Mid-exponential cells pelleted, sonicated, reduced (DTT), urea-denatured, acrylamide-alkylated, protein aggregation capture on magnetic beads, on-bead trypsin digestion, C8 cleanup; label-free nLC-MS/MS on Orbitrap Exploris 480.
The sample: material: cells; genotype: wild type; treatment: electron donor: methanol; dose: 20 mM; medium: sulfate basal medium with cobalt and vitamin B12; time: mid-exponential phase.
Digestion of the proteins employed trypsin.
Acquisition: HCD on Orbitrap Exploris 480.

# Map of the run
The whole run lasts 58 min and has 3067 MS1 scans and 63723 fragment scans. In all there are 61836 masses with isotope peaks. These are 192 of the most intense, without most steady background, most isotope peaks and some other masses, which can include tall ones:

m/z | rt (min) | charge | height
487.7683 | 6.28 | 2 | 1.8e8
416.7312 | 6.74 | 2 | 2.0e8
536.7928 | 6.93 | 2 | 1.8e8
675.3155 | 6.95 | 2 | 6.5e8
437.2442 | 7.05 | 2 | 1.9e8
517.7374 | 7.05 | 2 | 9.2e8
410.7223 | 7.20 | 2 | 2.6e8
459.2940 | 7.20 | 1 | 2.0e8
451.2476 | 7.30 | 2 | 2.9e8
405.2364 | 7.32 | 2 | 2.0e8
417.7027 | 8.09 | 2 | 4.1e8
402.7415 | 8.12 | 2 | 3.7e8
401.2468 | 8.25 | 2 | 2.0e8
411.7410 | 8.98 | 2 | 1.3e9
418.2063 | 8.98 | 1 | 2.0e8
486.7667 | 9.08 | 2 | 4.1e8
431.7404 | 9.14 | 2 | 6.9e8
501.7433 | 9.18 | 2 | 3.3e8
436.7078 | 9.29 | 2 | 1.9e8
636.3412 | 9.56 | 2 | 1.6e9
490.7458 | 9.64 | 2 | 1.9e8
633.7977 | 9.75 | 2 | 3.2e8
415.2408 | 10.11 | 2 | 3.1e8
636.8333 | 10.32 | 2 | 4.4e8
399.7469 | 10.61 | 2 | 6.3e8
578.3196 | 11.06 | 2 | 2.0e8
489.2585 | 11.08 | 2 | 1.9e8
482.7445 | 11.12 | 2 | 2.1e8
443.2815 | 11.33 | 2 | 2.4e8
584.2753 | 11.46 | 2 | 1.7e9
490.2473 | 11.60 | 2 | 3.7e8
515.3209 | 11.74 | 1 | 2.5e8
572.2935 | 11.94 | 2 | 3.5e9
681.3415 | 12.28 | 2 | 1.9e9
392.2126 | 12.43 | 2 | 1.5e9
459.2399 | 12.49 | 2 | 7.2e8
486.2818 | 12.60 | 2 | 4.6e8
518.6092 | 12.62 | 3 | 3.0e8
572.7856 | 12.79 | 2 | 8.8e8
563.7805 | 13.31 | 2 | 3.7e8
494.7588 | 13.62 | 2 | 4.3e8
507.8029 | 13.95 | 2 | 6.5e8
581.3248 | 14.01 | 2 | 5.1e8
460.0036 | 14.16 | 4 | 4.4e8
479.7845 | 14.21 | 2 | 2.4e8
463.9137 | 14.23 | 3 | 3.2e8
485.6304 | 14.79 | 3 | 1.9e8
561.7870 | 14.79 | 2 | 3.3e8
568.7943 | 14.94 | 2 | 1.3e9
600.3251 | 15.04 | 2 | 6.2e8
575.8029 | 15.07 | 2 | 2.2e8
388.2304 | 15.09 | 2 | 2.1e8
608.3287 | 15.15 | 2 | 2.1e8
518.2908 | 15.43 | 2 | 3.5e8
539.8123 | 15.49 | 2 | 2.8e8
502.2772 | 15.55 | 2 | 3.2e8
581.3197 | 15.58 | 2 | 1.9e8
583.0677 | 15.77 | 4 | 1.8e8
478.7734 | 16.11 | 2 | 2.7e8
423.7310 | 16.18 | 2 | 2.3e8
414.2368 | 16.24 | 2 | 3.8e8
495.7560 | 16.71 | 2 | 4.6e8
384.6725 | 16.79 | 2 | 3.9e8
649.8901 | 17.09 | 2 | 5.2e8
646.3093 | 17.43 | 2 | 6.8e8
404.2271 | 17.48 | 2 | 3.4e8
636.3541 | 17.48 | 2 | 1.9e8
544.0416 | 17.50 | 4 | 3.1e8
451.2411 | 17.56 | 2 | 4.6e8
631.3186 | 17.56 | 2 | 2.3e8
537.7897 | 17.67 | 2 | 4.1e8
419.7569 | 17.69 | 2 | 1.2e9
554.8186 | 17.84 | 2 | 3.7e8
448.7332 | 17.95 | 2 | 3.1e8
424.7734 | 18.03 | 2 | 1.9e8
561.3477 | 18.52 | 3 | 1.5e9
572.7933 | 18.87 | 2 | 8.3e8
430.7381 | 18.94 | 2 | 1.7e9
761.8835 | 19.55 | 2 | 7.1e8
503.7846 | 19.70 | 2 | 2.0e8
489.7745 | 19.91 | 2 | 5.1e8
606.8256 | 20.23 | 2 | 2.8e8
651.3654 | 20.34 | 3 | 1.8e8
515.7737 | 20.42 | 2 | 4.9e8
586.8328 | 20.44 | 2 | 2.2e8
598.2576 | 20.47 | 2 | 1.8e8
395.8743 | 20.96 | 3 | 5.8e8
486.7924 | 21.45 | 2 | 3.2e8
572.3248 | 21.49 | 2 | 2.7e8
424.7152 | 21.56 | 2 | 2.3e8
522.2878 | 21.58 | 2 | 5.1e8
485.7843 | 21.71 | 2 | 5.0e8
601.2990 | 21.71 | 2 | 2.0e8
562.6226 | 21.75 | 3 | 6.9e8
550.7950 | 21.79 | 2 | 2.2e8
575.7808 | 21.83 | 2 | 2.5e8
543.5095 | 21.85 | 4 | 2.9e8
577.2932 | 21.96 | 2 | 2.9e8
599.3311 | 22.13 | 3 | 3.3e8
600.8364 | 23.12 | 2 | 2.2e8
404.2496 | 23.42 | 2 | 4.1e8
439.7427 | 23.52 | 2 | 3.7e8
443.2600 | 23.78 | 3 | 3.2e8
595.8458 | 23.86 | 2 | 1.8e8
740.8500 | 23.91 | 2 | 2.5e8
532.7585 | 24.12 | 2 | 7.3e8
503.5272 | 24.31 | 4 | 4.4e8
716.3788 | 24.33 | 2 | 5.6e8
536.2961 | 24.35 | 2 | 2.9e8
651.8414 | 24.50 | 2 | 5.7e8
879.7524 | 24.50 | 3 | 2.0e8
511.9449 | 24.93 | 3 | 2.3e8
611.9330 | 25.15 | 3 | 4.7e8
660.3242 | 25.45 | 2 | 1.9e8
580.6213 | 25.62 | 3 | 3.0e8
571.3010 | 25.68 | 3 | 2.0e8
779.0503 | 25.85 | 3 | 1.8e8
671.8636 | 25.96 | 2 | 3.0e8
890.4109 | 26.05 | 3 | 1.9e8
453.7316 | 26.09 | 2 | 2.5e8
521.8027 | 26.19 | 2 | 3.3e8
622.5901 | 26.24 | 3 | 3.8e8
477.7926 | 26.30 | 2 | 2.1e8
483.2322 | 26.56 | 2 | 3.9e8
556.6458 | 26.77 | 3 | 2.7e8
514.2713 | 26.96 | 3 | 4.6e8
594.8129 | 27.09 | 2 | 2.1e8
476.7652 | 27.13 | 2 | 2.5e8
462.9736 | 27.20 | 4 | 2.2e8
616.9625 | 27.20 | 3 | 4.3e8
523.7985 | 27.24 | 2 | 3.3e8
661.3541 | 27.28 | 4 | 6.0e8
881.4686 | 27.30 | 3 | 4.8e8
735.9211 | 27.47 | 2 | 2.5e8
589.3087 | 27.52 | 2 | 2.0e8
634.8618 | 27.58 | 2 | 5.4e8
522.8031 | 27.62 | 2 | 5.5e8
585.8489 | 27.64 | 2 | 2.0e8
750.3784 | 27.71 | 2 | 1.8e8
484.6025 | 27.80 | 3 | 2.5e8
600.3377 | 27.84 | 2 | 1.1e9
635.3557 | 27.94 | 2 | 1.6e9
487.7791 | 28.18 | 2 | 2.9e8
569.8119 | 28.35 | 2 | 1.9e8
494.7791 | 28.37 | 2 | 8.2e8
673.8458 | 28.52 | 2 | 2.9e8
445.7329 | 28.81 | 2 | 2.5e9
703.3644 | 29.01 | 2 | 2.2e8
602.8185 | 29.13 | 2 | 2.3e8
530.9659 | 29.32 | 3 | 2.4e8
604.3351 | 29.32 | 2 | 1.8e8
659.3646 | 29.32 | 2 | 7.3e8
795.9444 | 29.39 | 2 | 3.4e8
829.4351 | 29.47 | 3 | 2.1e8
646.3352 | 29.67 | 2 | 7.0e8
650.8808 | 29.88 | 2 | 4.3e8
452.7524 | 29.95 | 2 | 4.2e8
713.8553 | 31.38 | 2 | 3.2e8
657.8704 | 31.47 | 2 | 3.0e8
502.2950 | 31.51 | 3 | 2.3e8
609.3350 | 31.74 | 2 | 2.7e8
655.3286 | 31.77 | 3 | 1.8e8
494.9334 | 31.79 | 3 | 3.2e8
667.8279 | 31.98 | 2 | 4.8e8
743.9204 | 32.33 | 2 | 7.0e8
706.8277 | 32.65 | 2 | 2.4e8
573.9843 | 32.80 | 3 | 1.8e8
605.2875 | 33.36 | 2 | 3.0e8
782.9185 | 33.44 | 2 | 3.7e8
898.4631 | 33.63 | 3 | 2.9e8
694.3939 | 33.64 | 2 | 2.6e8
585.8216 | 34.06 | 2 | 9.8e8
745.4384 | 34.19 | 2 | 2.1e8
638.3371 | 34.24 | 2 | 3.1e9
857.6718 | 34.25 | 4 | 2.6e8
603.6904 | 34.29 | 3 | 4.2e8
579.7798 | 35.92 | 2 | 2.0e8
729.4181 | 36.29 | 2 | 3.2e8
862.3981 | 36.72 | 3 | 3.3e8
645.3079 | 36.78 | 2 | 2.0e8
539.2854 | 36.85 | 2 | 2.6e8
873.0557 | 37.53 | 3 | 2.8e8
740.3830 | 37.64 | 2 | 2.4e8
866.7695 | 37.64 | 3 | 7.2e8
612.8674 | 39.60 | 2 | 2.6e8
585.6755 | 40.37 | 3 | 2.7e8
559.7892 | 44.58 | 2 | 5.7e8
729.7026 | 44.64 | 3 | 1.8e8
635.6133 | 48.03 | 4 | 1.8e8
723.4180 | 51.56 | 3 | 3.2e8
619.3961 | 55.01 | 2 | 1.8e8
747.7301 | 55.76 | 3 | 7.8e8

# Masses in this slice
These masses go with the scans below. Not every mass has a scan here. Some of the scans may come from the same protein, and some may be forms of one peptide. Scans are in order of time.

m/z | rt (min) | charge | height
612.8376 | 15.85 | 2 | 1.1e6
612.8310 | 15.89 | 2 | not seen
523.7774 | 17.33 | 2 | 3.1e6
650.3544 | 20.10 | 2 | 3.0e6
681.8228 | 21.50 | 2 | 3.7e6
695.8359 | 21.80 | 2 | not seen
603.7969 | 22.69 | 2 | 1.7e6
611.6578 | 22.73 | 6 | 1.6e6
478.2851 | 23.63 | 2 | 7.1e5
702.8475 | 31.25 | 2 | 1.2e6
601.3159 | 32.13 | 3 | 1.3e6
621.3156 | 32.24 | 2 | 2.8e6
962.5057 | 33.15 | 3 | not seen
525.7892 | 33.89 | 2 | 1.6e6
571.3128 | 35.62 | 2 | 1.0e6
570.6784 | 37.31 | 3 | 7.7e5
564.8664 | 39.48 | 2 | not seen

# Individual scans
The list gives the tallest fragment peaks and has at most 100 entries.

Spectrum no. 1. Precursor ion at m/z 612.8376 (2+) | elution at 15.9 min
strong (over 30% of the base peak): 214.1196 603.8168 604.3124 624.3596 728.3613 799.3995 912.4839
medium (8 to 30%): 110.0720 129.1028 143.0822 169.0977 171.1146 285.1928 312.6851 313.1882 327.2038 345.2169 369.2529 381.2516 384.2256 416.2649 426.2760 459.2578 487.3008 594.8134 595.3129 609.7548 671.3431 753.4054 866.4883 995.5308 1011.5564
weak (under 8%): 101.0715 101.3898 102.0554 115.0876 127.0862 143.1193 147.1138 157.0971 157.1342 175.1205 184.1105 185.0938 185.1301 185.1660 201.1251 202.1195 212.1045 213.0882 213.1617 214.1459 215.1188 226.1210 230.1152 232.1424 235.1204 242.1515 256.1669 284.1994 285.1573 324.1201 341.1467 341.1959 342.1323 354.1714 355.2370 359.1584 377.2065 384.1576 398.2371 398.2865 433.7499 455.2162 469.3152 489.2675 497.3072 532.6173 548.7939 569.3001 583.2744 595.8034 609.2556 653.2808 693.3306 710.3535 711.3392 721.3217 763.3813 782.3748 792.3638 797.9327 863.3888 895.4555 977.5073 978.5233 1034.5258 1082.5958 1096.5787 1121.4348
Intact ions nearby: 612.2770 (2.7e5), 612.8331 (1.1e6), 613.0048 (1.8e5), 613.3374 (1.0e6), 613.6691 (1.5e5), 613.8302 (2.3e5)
Assigned peaks: y8 = 799.3995, y7 = 728.3613, y9 = 912.4839, b3 = 214.1196, b4 = 313.1882, a4 = 285.1928, y6 = 671.3431, y3 = 345.2169, b2 = 143.0822, y1-H2O = 129.1028, y3-H2O = 327.2038, y4 = 459.2578, b5 = 426.2760, y10 = 1011.5564, AV internal = 171.1146, AV-CO internal = 143.1193, NP internal = 212.1045, AAVL internal = 355.2370, AAV internal = 242.1515, a2 = 115.0876, NP-CO internal = 184.1105, AVL internal = 284.1994, y1 = 147.1138, y7-H2O = 710.3535, PD-CO internal = 185.0938, AGPD internal = 341.1467, VL-CO internal = 185.1660, y8-NH3 = 782.3748, LA internal = 185.1301, LA-CO internal = 157.1342, PD internal = 213.0882, AGP internal = 226.1210, y11 = 1082.5958, y7-NH3 = 711.3392, b6 = 497.3072, y9-NH3 = 895.4555, b11 = 977.5073, VL internal = 213.1617, a6 = 469.3152
What it could be:
1. AAAVLAGPDNPTK (confidence 0.99)
From: Cofactor-independent phosphoglycerate mutase (C3Y92_13270, A0A4P6HND2, Solidesulfovibrio carbinolicus)

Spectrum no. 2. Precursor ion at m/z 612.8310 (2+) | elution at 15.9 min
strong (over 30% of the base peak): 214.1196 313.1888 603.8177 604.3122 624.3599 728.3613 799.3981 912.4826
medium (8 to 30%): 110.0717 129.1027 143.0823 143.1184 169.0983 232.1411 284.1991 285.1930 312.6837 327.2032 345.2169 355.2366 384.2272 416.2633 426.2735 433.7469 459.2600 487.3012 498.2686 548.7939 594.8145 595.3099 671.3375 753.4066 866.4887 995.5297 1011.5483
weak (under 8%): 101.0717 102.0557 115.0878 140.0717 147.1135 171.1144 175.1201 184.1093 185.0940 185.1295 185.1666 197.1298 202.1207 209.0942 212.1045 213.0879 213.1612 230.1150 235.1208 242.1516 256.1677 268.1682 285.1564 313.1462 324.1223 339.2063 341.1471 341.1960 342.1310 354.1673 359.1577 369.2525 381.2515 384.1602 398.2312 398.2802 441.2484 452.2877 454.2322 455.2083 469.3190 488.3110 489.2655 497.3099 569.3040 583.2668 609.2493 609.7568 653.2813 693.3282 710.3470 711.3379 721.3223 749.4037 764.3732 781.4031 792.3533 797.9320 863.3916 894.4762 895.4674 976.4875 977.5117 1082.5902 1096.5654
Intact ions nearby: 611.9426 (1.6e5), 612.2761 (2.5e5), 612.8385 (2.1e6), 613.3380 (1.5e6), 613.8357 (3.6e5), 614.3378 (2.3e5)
Same precursor as scan 1 and at about the same time. Shared peaks include that scan's y3, y4, y6, y7, y8, y9, y10 and y11.
Assigned peaks: y7 = 728.3613, y8 = 799.3981, y9 = 912.4826, b3 = 214.1196, b4 = 313.1888, y6 = 671.3375, a4 = 285.1930, y3 = 345.2169, b2 = 143.0823, y10 = 1011.5483, b5 = 426.2735, y4 = 459.2600, y1-H2O = 129.1027, AV-CO internal = 143.1184, y3-H2O = 327.2032, AVL internal = 284.1991, AAVL internal = 355.2366, a5 = 398.2802, y11 = 1082.5902, AV internal = 171.1144, NP internal = 212.1045, AAV internal = 242.1516, a2 = 115.0878, PD-CO internal = 185.0940, y7-NH3 = 711.3379, VL-CO internal = 185.1666, VL internal = 213.1612, NP-CO internal = 184.1093, y1 = 147.1135, y7-H2O = 710.3470, a6 = 469.3190, AGPD internal = 341.1471, b11 = 977.5117, PD internal = 213.0879, b6 = 497.3099, LA internal = 185.1295, y9-H2O = 894.4762, y4-H2O = 441.2484, LAGP internal = 339.2063
What it could be:
1. AAAVLAGPDNPTK (confidence 0.90)
From: Cofactor-independent phosphoglycerate mutase (C3Y92_13270, A0A4P6HND2, Solidesulfovibrio carbinolicus)

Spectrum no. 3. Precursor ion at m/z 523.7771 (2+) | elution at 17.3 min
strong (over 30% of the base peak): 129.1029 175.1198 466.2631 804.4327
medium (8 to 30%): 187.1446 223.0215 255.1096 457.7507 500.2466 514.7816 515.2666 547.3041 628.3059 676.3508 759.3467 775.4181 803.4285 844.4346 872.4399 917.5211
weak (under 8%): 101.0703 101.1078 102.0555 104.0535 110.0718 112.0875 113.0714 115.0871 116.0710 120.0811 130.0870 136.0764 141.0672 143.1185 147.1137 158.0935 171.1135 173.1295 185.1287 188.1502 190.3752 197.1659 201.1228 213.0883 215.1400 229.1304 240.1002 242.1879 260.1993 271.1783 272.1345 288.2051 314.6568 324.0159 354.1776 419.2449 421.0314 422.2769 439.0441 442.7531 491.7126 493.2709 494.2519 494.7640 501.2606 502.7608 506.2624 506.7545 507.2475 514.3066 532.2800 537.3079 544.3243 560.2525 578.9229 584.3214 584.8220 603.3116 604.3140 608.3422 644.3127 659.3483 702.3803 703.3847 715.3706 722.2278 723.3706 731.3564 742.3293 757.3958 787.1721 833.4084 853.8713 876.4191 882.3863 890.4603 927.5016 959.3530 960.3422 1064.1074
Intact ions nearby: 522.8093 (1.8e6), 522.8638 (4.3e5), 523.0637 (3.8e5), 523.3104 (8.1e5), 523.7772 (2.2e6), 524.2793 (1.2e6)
Assigned peaks: y7 2+ = 466.2631, y1 = 175.1198, y6 = 775.4181, p-NH3 2+ = 515.2666, y5 = 676.3508, b6 = 759.3467, b2-NH3 = 255.1096, b7 = 872.4399, a7 = 844.4346, y4 = 547.3041, y7-NH3 2+ = 457.7507, b5 = 628.3059, b4 = 500.2466, immonium M = 104.0535, y1-NH3 = 158.0935, a6 = 731.3564, y2-NH3 = 271.1783, immonium R-NH3 = 112.0875, b2 = 272.1345, immonium E = 102.0555, immonium Q = 101.0703, b3-NH3 = 354.1776, y6-H2O = 757.3958, b6-NH3 = 742.3293, y2 = 288.2051, y3 = 419.2449, b5 2+ = 314.6568
What it could be:
1. DRVEQMLR (confidence 0.99)
From: histidine kinase (C3Y92_13160, A0A4P6HLQ2, Solidesulfovibrio carbinolicus)

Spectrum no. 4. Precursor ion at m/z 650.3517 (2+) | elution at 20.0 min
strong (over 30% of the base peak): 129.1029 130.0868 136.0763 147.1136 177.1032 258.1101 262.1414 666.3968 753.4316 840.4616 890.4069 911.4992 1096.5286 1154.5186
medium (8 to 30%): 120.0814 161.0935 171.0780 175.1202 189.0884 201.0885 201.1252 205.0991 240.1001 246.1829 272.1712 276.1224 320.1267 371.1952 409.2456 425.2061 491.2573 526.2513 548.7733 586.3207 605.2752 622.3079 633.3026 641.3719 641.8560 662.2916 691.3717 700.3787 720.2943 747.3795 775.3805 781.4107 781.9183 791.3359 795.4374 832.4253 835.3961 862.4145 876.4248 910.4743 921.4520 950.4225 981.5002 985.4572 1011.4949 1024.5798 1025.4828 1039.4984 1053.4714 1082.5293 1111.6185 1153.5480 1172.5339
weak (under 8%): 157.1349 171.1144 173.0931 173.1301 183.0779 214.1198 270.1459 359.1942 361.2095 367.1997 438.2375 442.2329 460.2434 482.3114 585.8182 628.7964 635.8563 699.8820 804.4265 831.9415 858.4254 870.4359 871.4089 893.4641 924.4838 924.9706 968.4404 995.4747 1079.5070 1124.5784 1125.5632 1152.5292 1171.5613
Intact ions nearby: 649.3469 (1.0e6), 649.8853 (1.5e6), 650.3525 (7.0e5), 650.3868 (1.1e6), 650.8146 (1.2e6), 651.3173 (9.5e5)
Assigned peaks: y8 = 840.4616, y6 = 666.3968, y9 = 911.4992, y7 = 753.4316, b3-H2O = 258.1101, y1 = 175.1202, y11 = 1111.6185, y10 = 1024.5798, y2 = 272.1712, b4-H2O = 371.1952, b2 = 189.0884, b3 = 276.1224, a2 = 161.0935, b2-H2O = 171.0780, b5-H2O = 442.2329, y4 = 482.3114, b5 = 460.2434, SSLA internal = 359.1942
What it could be:
1. TSSLASSPSPLPR (confidence 0.99)
From: Cofactor-independent phosphoglycerate mutase (C3Y92_13270, A0A4P6HND2, Solidesulfovibrio carbinolicus)

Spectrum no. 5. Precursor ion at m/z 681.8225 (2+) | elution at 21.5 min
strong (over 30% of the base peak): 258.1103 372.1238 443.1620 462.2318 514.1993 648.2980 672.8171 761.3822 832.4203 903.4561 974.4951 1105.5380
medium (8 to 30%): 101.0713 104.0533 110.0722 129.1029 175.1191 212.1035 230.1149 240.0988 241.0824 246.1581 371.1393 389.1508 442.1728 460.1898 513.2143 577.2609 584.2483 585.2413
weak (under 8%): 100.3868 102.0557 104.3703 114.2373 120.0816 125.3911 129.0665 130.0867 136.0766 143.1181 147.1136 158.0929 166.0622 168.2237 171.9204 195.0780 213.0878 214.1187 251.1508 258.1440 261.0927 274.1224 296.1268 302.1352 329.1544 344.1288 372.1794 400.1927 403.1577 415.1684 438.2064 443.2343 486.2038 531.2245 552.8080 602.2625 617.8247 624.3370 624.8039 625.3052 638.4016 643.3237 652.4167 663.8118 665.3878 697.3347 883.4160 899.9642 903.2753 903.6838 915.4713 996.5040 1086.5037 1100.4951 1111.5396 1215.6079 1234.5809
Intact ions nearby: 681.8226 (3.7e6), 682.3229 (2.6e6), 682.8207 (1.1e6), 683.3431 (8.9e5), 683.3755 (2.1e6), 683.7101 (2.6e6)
Assigned peaks: p-H2O 2+ = 672.8171, y8 = 832.4203, y9 = 903.4561, y11 = 1105.5380, y7 = 761.3822, y6 = 648.2980, y10 = 974.4951, b3-NH3 = 372.1238, b4-NH3 = 443.1620, y4 = 462.2318, b2 = 258.1103, b5-NH3 = 514.1993, b2-H2O = 240.0988, a2 = 230.1149, y5 = 577.2609, immonium M = 104.0533, y2 = 246.1581, b3 = 389.1508, y1 = 175.1191, b6-NH3 = 585.2413, b3-H2O = 371.1393, b4-H2O = 442.1728, a1 = 101.0713, b5-H2O = 513.2143, b2-NH3 = 241.0824, b6-H2O = 584.2483, b4 = 460.1898, y12 = 1234.5809, b5 = 531.2245, AAA internal = 214.1187, MAA internal = 274.1224, b6 = 602.2625, b7-H2O = 697.3347, immonium E = 102.0557, y1-NH3 = 158.0929, EM internal = 261.0927
What it could be:
1. QEMAAALADSEAR (confidence 0.99)
From: histidine kinase (C3Y92_13160, A0A4P6HLQ2, Solidesulfovibrio carbinolicus)

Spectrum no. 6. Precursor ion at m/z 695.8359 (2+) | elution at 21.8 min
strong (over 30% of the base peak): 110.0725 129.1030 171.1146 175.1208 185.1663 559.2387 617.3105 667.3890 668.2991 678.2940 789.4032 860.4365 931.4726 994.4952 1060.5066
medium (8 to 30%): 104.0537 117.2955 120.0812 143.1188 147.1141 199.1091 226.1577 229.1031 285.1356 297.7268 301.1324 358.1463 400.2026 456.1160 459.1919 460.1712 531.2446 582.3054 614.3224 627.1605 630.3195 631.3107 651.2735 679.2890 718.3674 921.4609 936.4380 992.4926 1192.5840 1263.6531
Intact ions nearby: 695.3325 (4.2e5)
Assigned peaks: y7 = 789.4032, y9 = 931.4726, y8 = 860.4365, y5 = 617.3105, a2 = 171.1146, y1 = 175.1208, y10 = 1060.5066, immonium M = 104.0537, b4 = 459.1919, y6 = 718.3674, PME internal = 358.1463, b2 = 199.1091
What it could be:
1. TPMEAAATPVMDR with an M+1 precursor (confidence 0.99)
From: Cofactor-independent phosphoglycerate mutase (C3Y92_13270, A0A4P6HND2, Solidesulfovibrio carbinolicus)

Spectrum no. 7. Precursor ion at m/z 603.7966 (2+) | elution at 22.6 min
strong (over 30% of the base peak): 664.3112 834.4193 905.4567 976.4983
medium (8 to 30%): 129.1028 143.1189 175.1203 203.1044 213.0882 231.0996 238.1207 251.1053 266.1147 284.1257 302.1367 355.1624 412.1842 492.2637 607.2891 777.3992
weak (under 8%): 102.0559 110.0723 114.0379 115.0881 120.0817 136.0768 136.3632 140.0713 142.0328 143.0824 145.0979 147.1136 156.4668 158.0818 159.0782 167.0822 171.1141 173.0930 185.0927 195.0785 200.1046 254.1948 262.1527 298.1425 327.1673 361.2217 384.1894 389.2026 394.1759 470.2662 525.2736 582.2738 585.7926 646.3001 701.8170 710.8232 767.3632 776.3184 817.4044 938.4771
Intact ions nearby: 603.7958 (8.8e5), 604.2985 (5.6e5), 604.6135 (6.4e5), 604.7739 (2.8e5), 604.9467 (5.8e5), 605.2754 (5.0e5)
Assigned peaks: y8 = 834.4193, y6 = 664.3112, y9 = 905.4567, y10 = 976.4983, b3-H2O = 284.1257, y7 = 777.3992, b2-H2O = 213.0882, y4 = 492.2637, b4-H2O = 355.1624, b5-H2O = 412.1842, b3 = 302.1367, a2 = 203.1044, y1 = 175.1203, b2 = 231.0996, y5 = 607.2891, GL-CO internal = 143.1189, GL internal = 171.1141, y2 = 262.1527, a1 = 102.0559, y3 = 361.2217, AAG internal = 200.1046, y6-H2O = 646.3001, b6-H2O = 525.2736, AA-CO internal = 115.0881, TA-CO internal = 145.0979, y7 2+ = 389.2026, AA internal = 143.0824, TA internal = 173.0930
What it could be:
1. ETAAGLGDMVSR (confidence 0.99)
From: histidine kinase (C3Y92_13160, A0A4P6HLQ2, Solidesulfovibrio carbinolicus)

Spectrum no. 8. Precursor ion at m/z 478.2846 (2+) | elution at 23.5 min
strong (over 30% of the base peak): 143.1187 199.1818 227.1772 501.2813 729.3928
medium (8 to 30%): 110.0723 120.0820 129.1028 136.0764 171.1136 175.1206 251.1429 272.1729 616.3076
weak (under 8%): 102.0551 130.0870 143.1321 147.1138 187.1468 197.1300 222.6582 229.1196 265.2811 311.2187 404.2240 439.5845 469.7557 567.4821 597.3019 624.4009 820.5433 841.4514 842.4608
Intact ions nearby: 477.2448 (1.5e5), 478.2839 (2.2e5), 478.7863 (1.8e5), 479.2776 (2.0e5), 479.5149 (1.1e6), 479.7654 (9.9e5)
Assigned peaks: y5 = 501.2813, a2 = 199.1818, y7 = 729.3928, b2 = 227.1772, y6 = 616.3076, y1 = 175.1206, y5 2+ = 251.1429, y8 = 842.4608, y4 = 404.2240, ID internal = 229.1196
What it could be:
1. LLIDPATGR (confidence 0.99)
From: histidine kinase (C3Y92_13160, A0A4P6HLQ2, Solidesulfovibrio carbinolicus)

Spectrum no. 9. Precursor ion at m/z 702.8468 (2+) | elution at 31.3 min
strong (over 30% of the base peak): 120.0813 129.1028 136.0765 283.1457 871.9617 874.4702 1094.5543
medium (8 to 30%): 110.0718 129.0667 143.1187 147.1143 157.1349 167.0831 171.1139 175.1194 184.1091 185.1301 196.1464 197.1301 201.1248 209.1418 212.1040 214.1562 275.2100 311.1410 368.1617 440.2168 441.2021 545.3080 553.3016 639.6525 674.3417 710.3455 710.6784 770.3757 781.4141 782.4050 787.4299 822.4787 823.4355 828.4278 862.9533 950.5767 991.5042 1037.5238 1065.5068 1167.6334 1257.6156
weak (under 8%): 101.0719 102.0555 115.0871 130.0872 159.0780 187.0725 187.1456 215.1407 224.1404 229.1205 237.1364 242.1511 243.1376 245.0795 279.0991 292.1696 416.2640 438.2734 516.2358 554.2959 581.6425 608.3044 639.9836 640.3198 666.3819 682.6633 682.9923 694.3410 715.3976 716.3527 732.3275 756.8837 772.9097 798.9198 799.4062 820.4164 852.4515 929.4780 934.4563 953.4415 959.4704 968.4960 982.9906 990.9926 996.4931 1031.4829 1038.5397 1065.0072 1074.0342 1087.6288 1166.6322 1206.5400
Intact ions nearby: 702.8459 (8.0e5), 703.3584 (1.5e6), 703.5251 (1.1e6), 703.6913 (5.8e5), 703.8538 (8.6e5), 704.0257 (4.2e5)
Assigned peaks: y9 = 1094.5543, immonium Y = 136.0765, a2 = 283.1457, y7 = 874.4702, immonium F = 120.0813, y6 = 787.4299, b3 = 368.1617, b2 = 311.1410, y5 = 674.3417, y1 = 175.1194, y8 = 1037.5238, y4 = 545.3080, y10 = 1257.6156, immonium E = 102.0555, y3 = 416.2640, p-NH3 2+ = 694.3410, immonium Q = 101.0719
What it could be:
1. FYGYSLEEIQR (confidence 0.99)
From: histidine kinase (C3Y92_13160, A0A4P6HLQ2, Solidesulfovibrio carbinolicus)

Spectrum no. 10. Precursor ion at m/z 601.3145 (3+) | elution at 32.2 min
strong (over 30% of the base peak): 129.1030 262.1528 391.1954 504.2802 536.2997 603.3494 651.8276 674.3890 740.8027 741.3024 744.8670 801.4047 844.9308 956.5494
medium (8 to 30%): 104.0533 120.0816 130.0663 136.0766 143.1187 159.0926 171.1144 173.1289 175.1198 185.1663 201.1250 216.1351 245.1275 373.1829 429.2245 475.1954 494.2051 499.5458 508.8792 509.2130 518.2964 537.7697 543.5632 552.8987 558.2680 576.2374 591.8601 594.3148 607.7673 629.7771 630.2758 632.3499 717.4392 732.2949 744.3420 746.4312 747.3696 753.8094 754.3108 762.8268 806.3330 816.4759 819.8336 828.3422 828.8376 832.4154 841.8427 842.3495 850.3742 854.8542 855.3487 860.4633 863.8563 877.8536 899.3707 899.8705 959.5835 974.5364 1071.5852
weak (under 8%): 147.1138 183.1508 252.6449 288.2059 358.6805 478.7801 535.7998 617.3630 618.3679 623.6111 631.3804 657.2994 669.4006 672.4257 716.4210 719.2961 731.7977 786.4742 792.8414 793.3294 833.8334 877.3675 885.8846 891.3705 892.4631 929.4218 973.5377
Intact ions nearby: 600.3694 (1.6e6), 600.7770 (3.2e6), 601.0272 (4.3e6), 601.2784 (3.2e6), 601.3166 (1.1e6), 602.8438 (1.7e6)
Assigned peaks: y13 2+ = 744.8670, y12 2+ = 651.8276, y15 2+ = 844.9308, y14 2+ = 801.4047, y11 2+ = 594.3148, y1 = 175.1198, immonium W = 159.0926, a2 = 173.1289, b2 = 201.1250, y5 = 632.3499, y10 2+ = 537.7697
What it could be:
1. LSIWDINAAGEEATRR (confidence 0.98)
From: histidine kinase (C3Y92_13160, A0A4P6HLQ2, Solidesulfovibrio carbinolicus)

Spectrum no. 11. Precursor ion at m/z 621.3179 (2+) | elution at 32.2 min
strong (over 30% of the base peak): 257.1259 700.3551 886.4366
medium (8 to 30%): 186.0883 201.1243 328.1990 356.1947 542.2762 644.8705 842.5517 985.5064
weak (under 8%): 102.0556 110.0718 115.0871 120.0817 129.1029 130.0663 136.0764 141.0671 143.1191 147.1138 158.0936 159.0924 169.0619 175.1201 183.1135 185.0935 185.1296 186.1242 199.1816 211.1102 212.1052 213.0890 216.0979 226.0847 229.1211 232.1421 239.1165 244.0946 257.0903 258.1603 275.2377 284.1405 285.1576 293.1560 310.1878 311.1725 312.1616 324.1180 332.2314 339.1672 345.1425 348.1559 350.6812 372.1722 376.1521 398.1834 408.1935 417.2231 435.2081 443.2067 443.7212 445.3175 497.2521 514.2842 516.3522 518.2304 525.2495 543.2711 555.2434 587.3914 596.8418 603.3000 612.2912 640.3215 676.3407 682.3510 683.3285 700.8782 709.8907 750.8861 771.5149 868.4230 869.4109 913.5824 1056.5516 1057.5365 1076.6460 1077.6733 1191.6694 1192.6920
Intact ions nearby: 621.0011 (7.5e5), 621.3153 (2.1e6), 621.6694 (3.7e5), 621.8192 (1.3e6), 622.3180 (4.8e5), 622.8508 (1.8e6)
Assigned peaks: y6 = 700.3551, y7 = 886.4366, b3 = 257.1259, b2 = 186.0883, y8 = 985.5064, b4 = 356.1947, a4 = 328.1990, b5 = 542.2762, immonium W = 159.0924, y5 = 603.3000, y9 = 1056.5516, y4 = 417.2231, y6 2+ = 350.6812, y7-NH3 = 869.4109, y7 2+ = 443.7212, b2-NH3 = 169.0619, NAV internal = 285.1576, y6-NH3 = 683.3285, y1 = 175.1201, y7-NH3 2+ = 435.2081, b4-NH3 = 339.1672, b5-NH3 = 525.2495, b3-H2O = 239.1165, y2 = 232.1421, a2 = 158.0936, WP internal = 284.1405
What it could be:
1. ANAVWPWGQGR (confidence 0.99)
From: Cofactor-independent phosphoglycerate mutase (C3Y92_13270, A0A4P6HND2, Solidesulfovibrio carbinolicus)

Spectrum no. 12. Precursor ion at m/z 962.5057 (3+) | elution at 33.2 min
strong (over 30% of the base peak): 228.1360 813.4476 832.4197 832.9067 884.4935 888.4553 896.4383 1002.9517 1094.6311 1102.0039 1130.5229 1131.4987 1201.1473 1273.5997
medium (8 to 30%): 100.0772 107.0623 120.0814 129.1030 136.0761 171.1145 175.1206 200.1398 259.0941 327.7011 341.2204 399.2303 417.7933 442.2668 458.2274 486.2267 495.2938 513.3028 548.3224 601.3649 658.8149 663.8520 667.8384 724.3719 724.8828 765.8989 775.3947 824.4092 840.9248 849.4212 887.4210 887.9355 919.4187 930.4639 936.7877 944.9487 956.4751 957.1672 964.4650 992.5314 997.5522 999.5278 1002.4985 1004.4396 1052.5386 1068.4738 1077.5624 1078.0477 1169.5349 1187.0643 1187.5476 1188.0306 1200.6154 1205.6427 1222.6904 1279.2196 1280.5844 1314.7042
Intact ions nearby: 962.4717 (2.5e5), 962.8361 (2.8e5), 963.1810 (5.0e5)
Assigned peaks: y10 = 1094.6311, y7 = 813.4476, y8 = 884.4935, b16 2+ = 896.4383, b8 = 888.4553, AGV internal = 228.1360, b15 2+ = 832.4197, y21 2+ = 1200.6154, y18 2+ = 999.5278, y1 = 175.1206, b16-NH3 2+ = 887.9355, y5 = 601.3649, a5 = 458.2274, b12 2+ = 667.8384, immonium F = 120.0814, b2 = 259.0941, y11 = 1222.6904, b12-H2O 2+ = 658.8149, b17 2+ = 944.9487, y9 = 997.5522, b5 = 486.2267, y19 2+ = 1077.5624, b14-H2O 2+ = 765.8989, b13 2+ = 724.3719, b16-H2O 2+ = 887.4210, y11-NH3 = 1205.6427, y3-H2O = 399.2303
What it could be:
1. EEAGVFVRPPHDITDQPIAPDLAELR (confidence 0.99)
From: Cofactor-independent phosphoglycerate mutase (C3Y92_13270, A0A4P6HND2, Solidesulfovibrio carbinolicus)

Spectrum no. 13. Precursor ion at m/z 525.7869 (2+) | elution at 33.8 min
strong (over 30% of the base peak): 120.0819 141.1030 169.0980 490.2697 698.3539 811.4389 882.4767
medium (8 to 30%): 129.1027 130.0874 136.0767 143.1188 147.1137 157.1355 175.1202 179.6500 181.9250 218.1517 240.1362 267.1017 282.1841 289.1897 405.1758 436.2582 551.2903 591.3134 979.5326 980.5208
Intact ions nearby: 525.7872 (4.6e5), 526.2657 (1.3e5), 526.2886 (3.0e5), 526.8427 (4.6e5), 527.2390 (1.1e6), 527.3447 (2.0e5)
Assigned peaks: y8 = 882.4767, y9 2+ = 490.2697, b2 = 169.0980, a2 = 141.1030, y7 = 811.4389, y6 = 698.3539, immonium F = 120.0819, b3 = 240.1362, y4 = 436.2582, y1 = 147.1137, y1-H2O = 129.1027, y2 = 218.1517, PAL internal = 282.1841, y3 = 289.1897, y5 = 551.2903, y9 = 979.5326, y1-NH3 = 130.0874
What it could be:
1. APALFDFAAK (confidence 0.99)
From: Cofactor-independent phosphoglycerate mutase (C3Y92_13270, A0A4P6HND2, Solidesulfovibrio carbinolicus)

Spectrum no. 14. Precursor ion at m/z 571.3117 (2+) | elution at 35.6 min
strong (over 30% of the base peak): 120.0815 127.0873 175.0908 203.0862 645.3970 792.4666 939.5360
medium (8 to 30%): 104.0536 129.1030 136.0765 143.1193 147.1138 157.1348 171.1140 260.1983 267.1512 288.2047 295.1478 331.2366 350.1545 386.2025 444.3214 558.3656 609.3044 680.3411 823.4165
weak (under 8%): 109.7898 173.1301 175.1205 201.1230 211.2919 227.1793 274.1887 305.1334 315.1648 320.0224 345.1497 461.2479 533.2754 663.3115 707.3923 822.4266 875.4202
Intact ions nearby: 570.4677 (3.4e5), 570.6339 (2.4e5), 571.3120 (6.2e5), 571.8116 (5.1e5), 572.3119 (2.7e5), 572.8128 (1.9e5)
Assigned peaks: a2 = 175.0908, y8 = 939.5360, immonium F = 120.0815, y7 = 792.4666, y6 = 645.3970, b2 = 203.0862, FF-CO internal = 267.1512, y3 = 331.2366, y1-H2O = 129.1030, y1 = 147.1138, b3 = 350.1545, y5 = 558.3656, y2 = 260.1983, immonium M = 104.0536, y4 = 444.3214, FF internal = 295.1478
What it could be:
1. AMFFSNIAIK (confidence 0.99)
From: histidine kinase (C3Y92_13160, A0A4P6HLQ2, Solidesulfovibrio carbinolicus)

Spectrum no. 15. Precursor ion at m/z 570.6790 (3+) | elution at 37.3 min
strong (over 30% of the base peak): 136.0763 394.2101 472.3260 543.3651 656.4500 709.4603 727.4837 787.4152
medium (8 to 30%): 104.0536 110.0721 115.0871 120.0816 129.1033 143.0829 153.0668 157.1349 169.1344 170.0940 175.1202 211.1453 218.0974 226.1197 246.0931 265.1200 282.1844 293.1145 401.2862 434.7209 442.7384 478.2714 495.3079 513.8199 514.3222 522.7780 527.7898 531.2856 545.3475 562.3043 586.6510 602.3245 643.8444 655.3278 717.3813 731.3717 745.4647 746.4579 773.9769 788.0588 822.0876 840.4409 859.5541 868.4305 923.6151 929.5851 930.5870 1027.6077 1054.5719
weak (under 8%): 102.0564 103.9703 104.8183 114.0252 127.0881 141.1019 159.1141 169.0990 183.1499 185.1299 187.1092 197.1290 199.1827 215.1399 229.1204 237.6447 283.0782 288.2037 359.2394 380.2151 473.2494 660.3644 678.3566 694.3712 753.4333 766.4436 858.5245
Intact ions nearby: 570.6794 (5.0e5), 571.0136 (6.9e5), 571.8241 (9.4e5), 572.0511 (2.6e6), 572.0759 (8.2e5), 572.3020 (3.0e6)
Assigned peaks: y7 = 727.4837, b6 = 787.4152, y5 = 543.3651, immonium Y = 136.0763, y13 2+ = 709.4603, y6 = 656.4500, b6 2+ = 394.2101, y4 = 472.3260, b7 2+ = 442.7384, b9 = 1054.5719, y1 = 175.1202, a2 = 265.1200, y14 2+ = 773.9769, PV-CO internal = 169.1344, b4 = 562.3043, AL-CO internal = 157.1349, AA-CO internal = 115.0871, b2 = 293.1145, y9 = 923.6151, PQ internal = 226.1197, y3 = 401.2862, LRPQ internal = 495.3079, b9 2+ = 527.7898, AA internal = 143.0829, AL internal = 185.1299, PV internal = 197.1290, y2 = 288.2037, immonium E = 102.0564
What it could be:
1. YELRPQPVALAALLR (confidence 0.99)
From: histidine kinase (C3Y92_13160, A0A4P6HLQ2, Solidesulfovibrio carbinolicus)

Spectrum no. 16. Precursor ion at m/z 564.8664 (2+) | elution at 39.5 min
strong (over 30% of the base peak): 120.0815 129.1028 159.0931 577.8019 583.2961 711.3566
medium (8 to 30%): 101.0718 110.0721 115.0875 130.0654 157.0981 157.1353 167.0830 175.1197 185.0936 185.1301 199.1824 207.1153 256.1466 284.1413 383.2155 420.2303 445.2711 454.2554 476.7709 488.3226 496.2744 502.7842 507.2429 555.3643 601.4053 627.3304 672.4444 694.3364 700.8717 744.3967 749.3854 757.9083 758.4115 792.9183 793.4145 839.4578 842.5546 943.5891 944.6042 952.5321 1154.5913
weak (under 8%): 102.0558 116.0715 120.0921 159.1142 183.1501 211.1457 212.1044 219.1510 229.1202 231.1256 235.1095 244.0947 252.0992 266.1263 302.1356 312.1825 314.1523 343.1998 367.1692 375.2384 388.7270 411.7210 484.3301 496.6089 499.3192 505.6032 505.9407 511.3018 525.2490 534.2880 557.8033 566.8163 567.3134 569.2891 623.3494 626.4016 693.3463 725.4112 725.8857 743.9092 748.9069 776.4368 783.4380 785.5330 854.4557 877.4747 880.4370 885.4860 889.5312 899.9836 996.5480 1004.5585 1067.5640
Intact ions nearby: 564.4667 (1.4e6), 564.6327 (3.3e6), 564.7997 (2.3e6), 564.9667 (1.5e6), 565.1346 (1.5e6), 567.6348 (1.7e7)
Assigned peaks: y6 = 672.4444, y1 = 175.1197, y9 = 943.5891, p-H2O 2+ = 555.3643, y5 = 601.4053, b2 = 185.1301, y8 = 842.5546, a2 = 157.1353, y4 = 488.3226, b4 = 343.1998, y3 = 375.2384, y7 = 785.5330
What it could be:
1. LATGLAILLSR with an M+1 precursor (confidence 0.90)
From: histidine kinase (C3Y92_13160, A0A4P6HLQ2, Solidesulfovibrio carbinolicus)

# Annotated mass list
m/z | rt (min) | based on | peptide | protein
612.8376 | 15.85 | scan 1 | AAAVLAGPDNPTK | Cofactor-independent phosphoglycerate mutase (A0A4P6HND2)
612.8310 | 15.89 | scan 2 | AAAVLAGPDNPTK | Cofactor-independent phosphoglycerate mutase (A0A4P6HND2)
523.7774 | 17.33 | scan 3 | DRVEQMLR | histidine kinase (A0A4P6HLQ2)
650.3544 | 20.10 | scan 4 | TSSLASSPSPLPR | Cofactor-independent phosphoglycerate mutase (A0A4P6HND2)
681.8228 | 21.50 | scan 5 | QEMAAALADSEAR | histidine kinase (A0A4P6HLQ2)
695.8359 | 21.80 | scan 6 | TPMEAAATPVMDR with an M+1 precursor | Cofactor-independent phosphoglycerate mutase (A0A4P6HND2)
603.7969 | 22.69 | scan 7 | ETAAGLGDMVSR | histidine kinase (A0A4P6HLQ2)
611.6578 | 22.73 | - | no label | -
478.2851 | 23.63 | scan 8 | LLIDPATGR | histidine kinase (A0A4P6HLQ2)
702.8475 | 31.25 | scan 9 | FYGYSLEEIQR | histidine kinase (A0A4P6HLQ2)
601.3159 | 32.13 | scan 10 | LSIWDINAAGEEATRR | histidine kinase (A0A4P6HLQ2)
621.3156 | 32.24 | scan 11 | ANAVWPWGQGR | Cofactor-independent phosphoglycerate mutase (A0A4P6HND2)
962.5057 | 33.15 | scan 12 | EEAGVFVRPPHDITDQPIAPDLAELR | Cofactor-independent phosphoglycerate mutase (A0A4P6HND2)
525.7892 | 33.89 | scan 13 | APALFDFAAK | Cofactor-independent phosphoglycerate mutase (A0A4P6HND2)
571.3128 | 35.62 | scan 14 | AMFFSNIAIK | histidine kinase (A0A4P6HLQ2)
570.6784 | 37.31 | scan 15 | YELRPQPVALAALLR | histidine kinase (A0A4P6HLQ2)
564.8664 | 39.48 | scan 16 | LATGLAILLSR with an M+1 precursor | histidine kinase (A0A4P6HLQ2)

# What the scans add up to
- Scans 1, 2, 4, 6, 11, 12 and 13: 6 peptides of Cofactor-independent phosphoglycerate mutase (C3Y92_13270, A0A4P6HND2, Solidesulfovibrio carbinolicus). These scans cover residues 3-15, 37-49, 174-199 and 201-234 of its 409 residues.
- Scans 3, 5, 7, 8, 9, 10, 14, 15 and 16: 9 peptides of histidine kinase (C3Y92_13160, A0A4P6HLQ2, Solidesulfovibrio carbinolicus). These scans cover residues 186-209, 212-230, 241-267, 327-334, 369-380 and 392-406 of its 554 residues.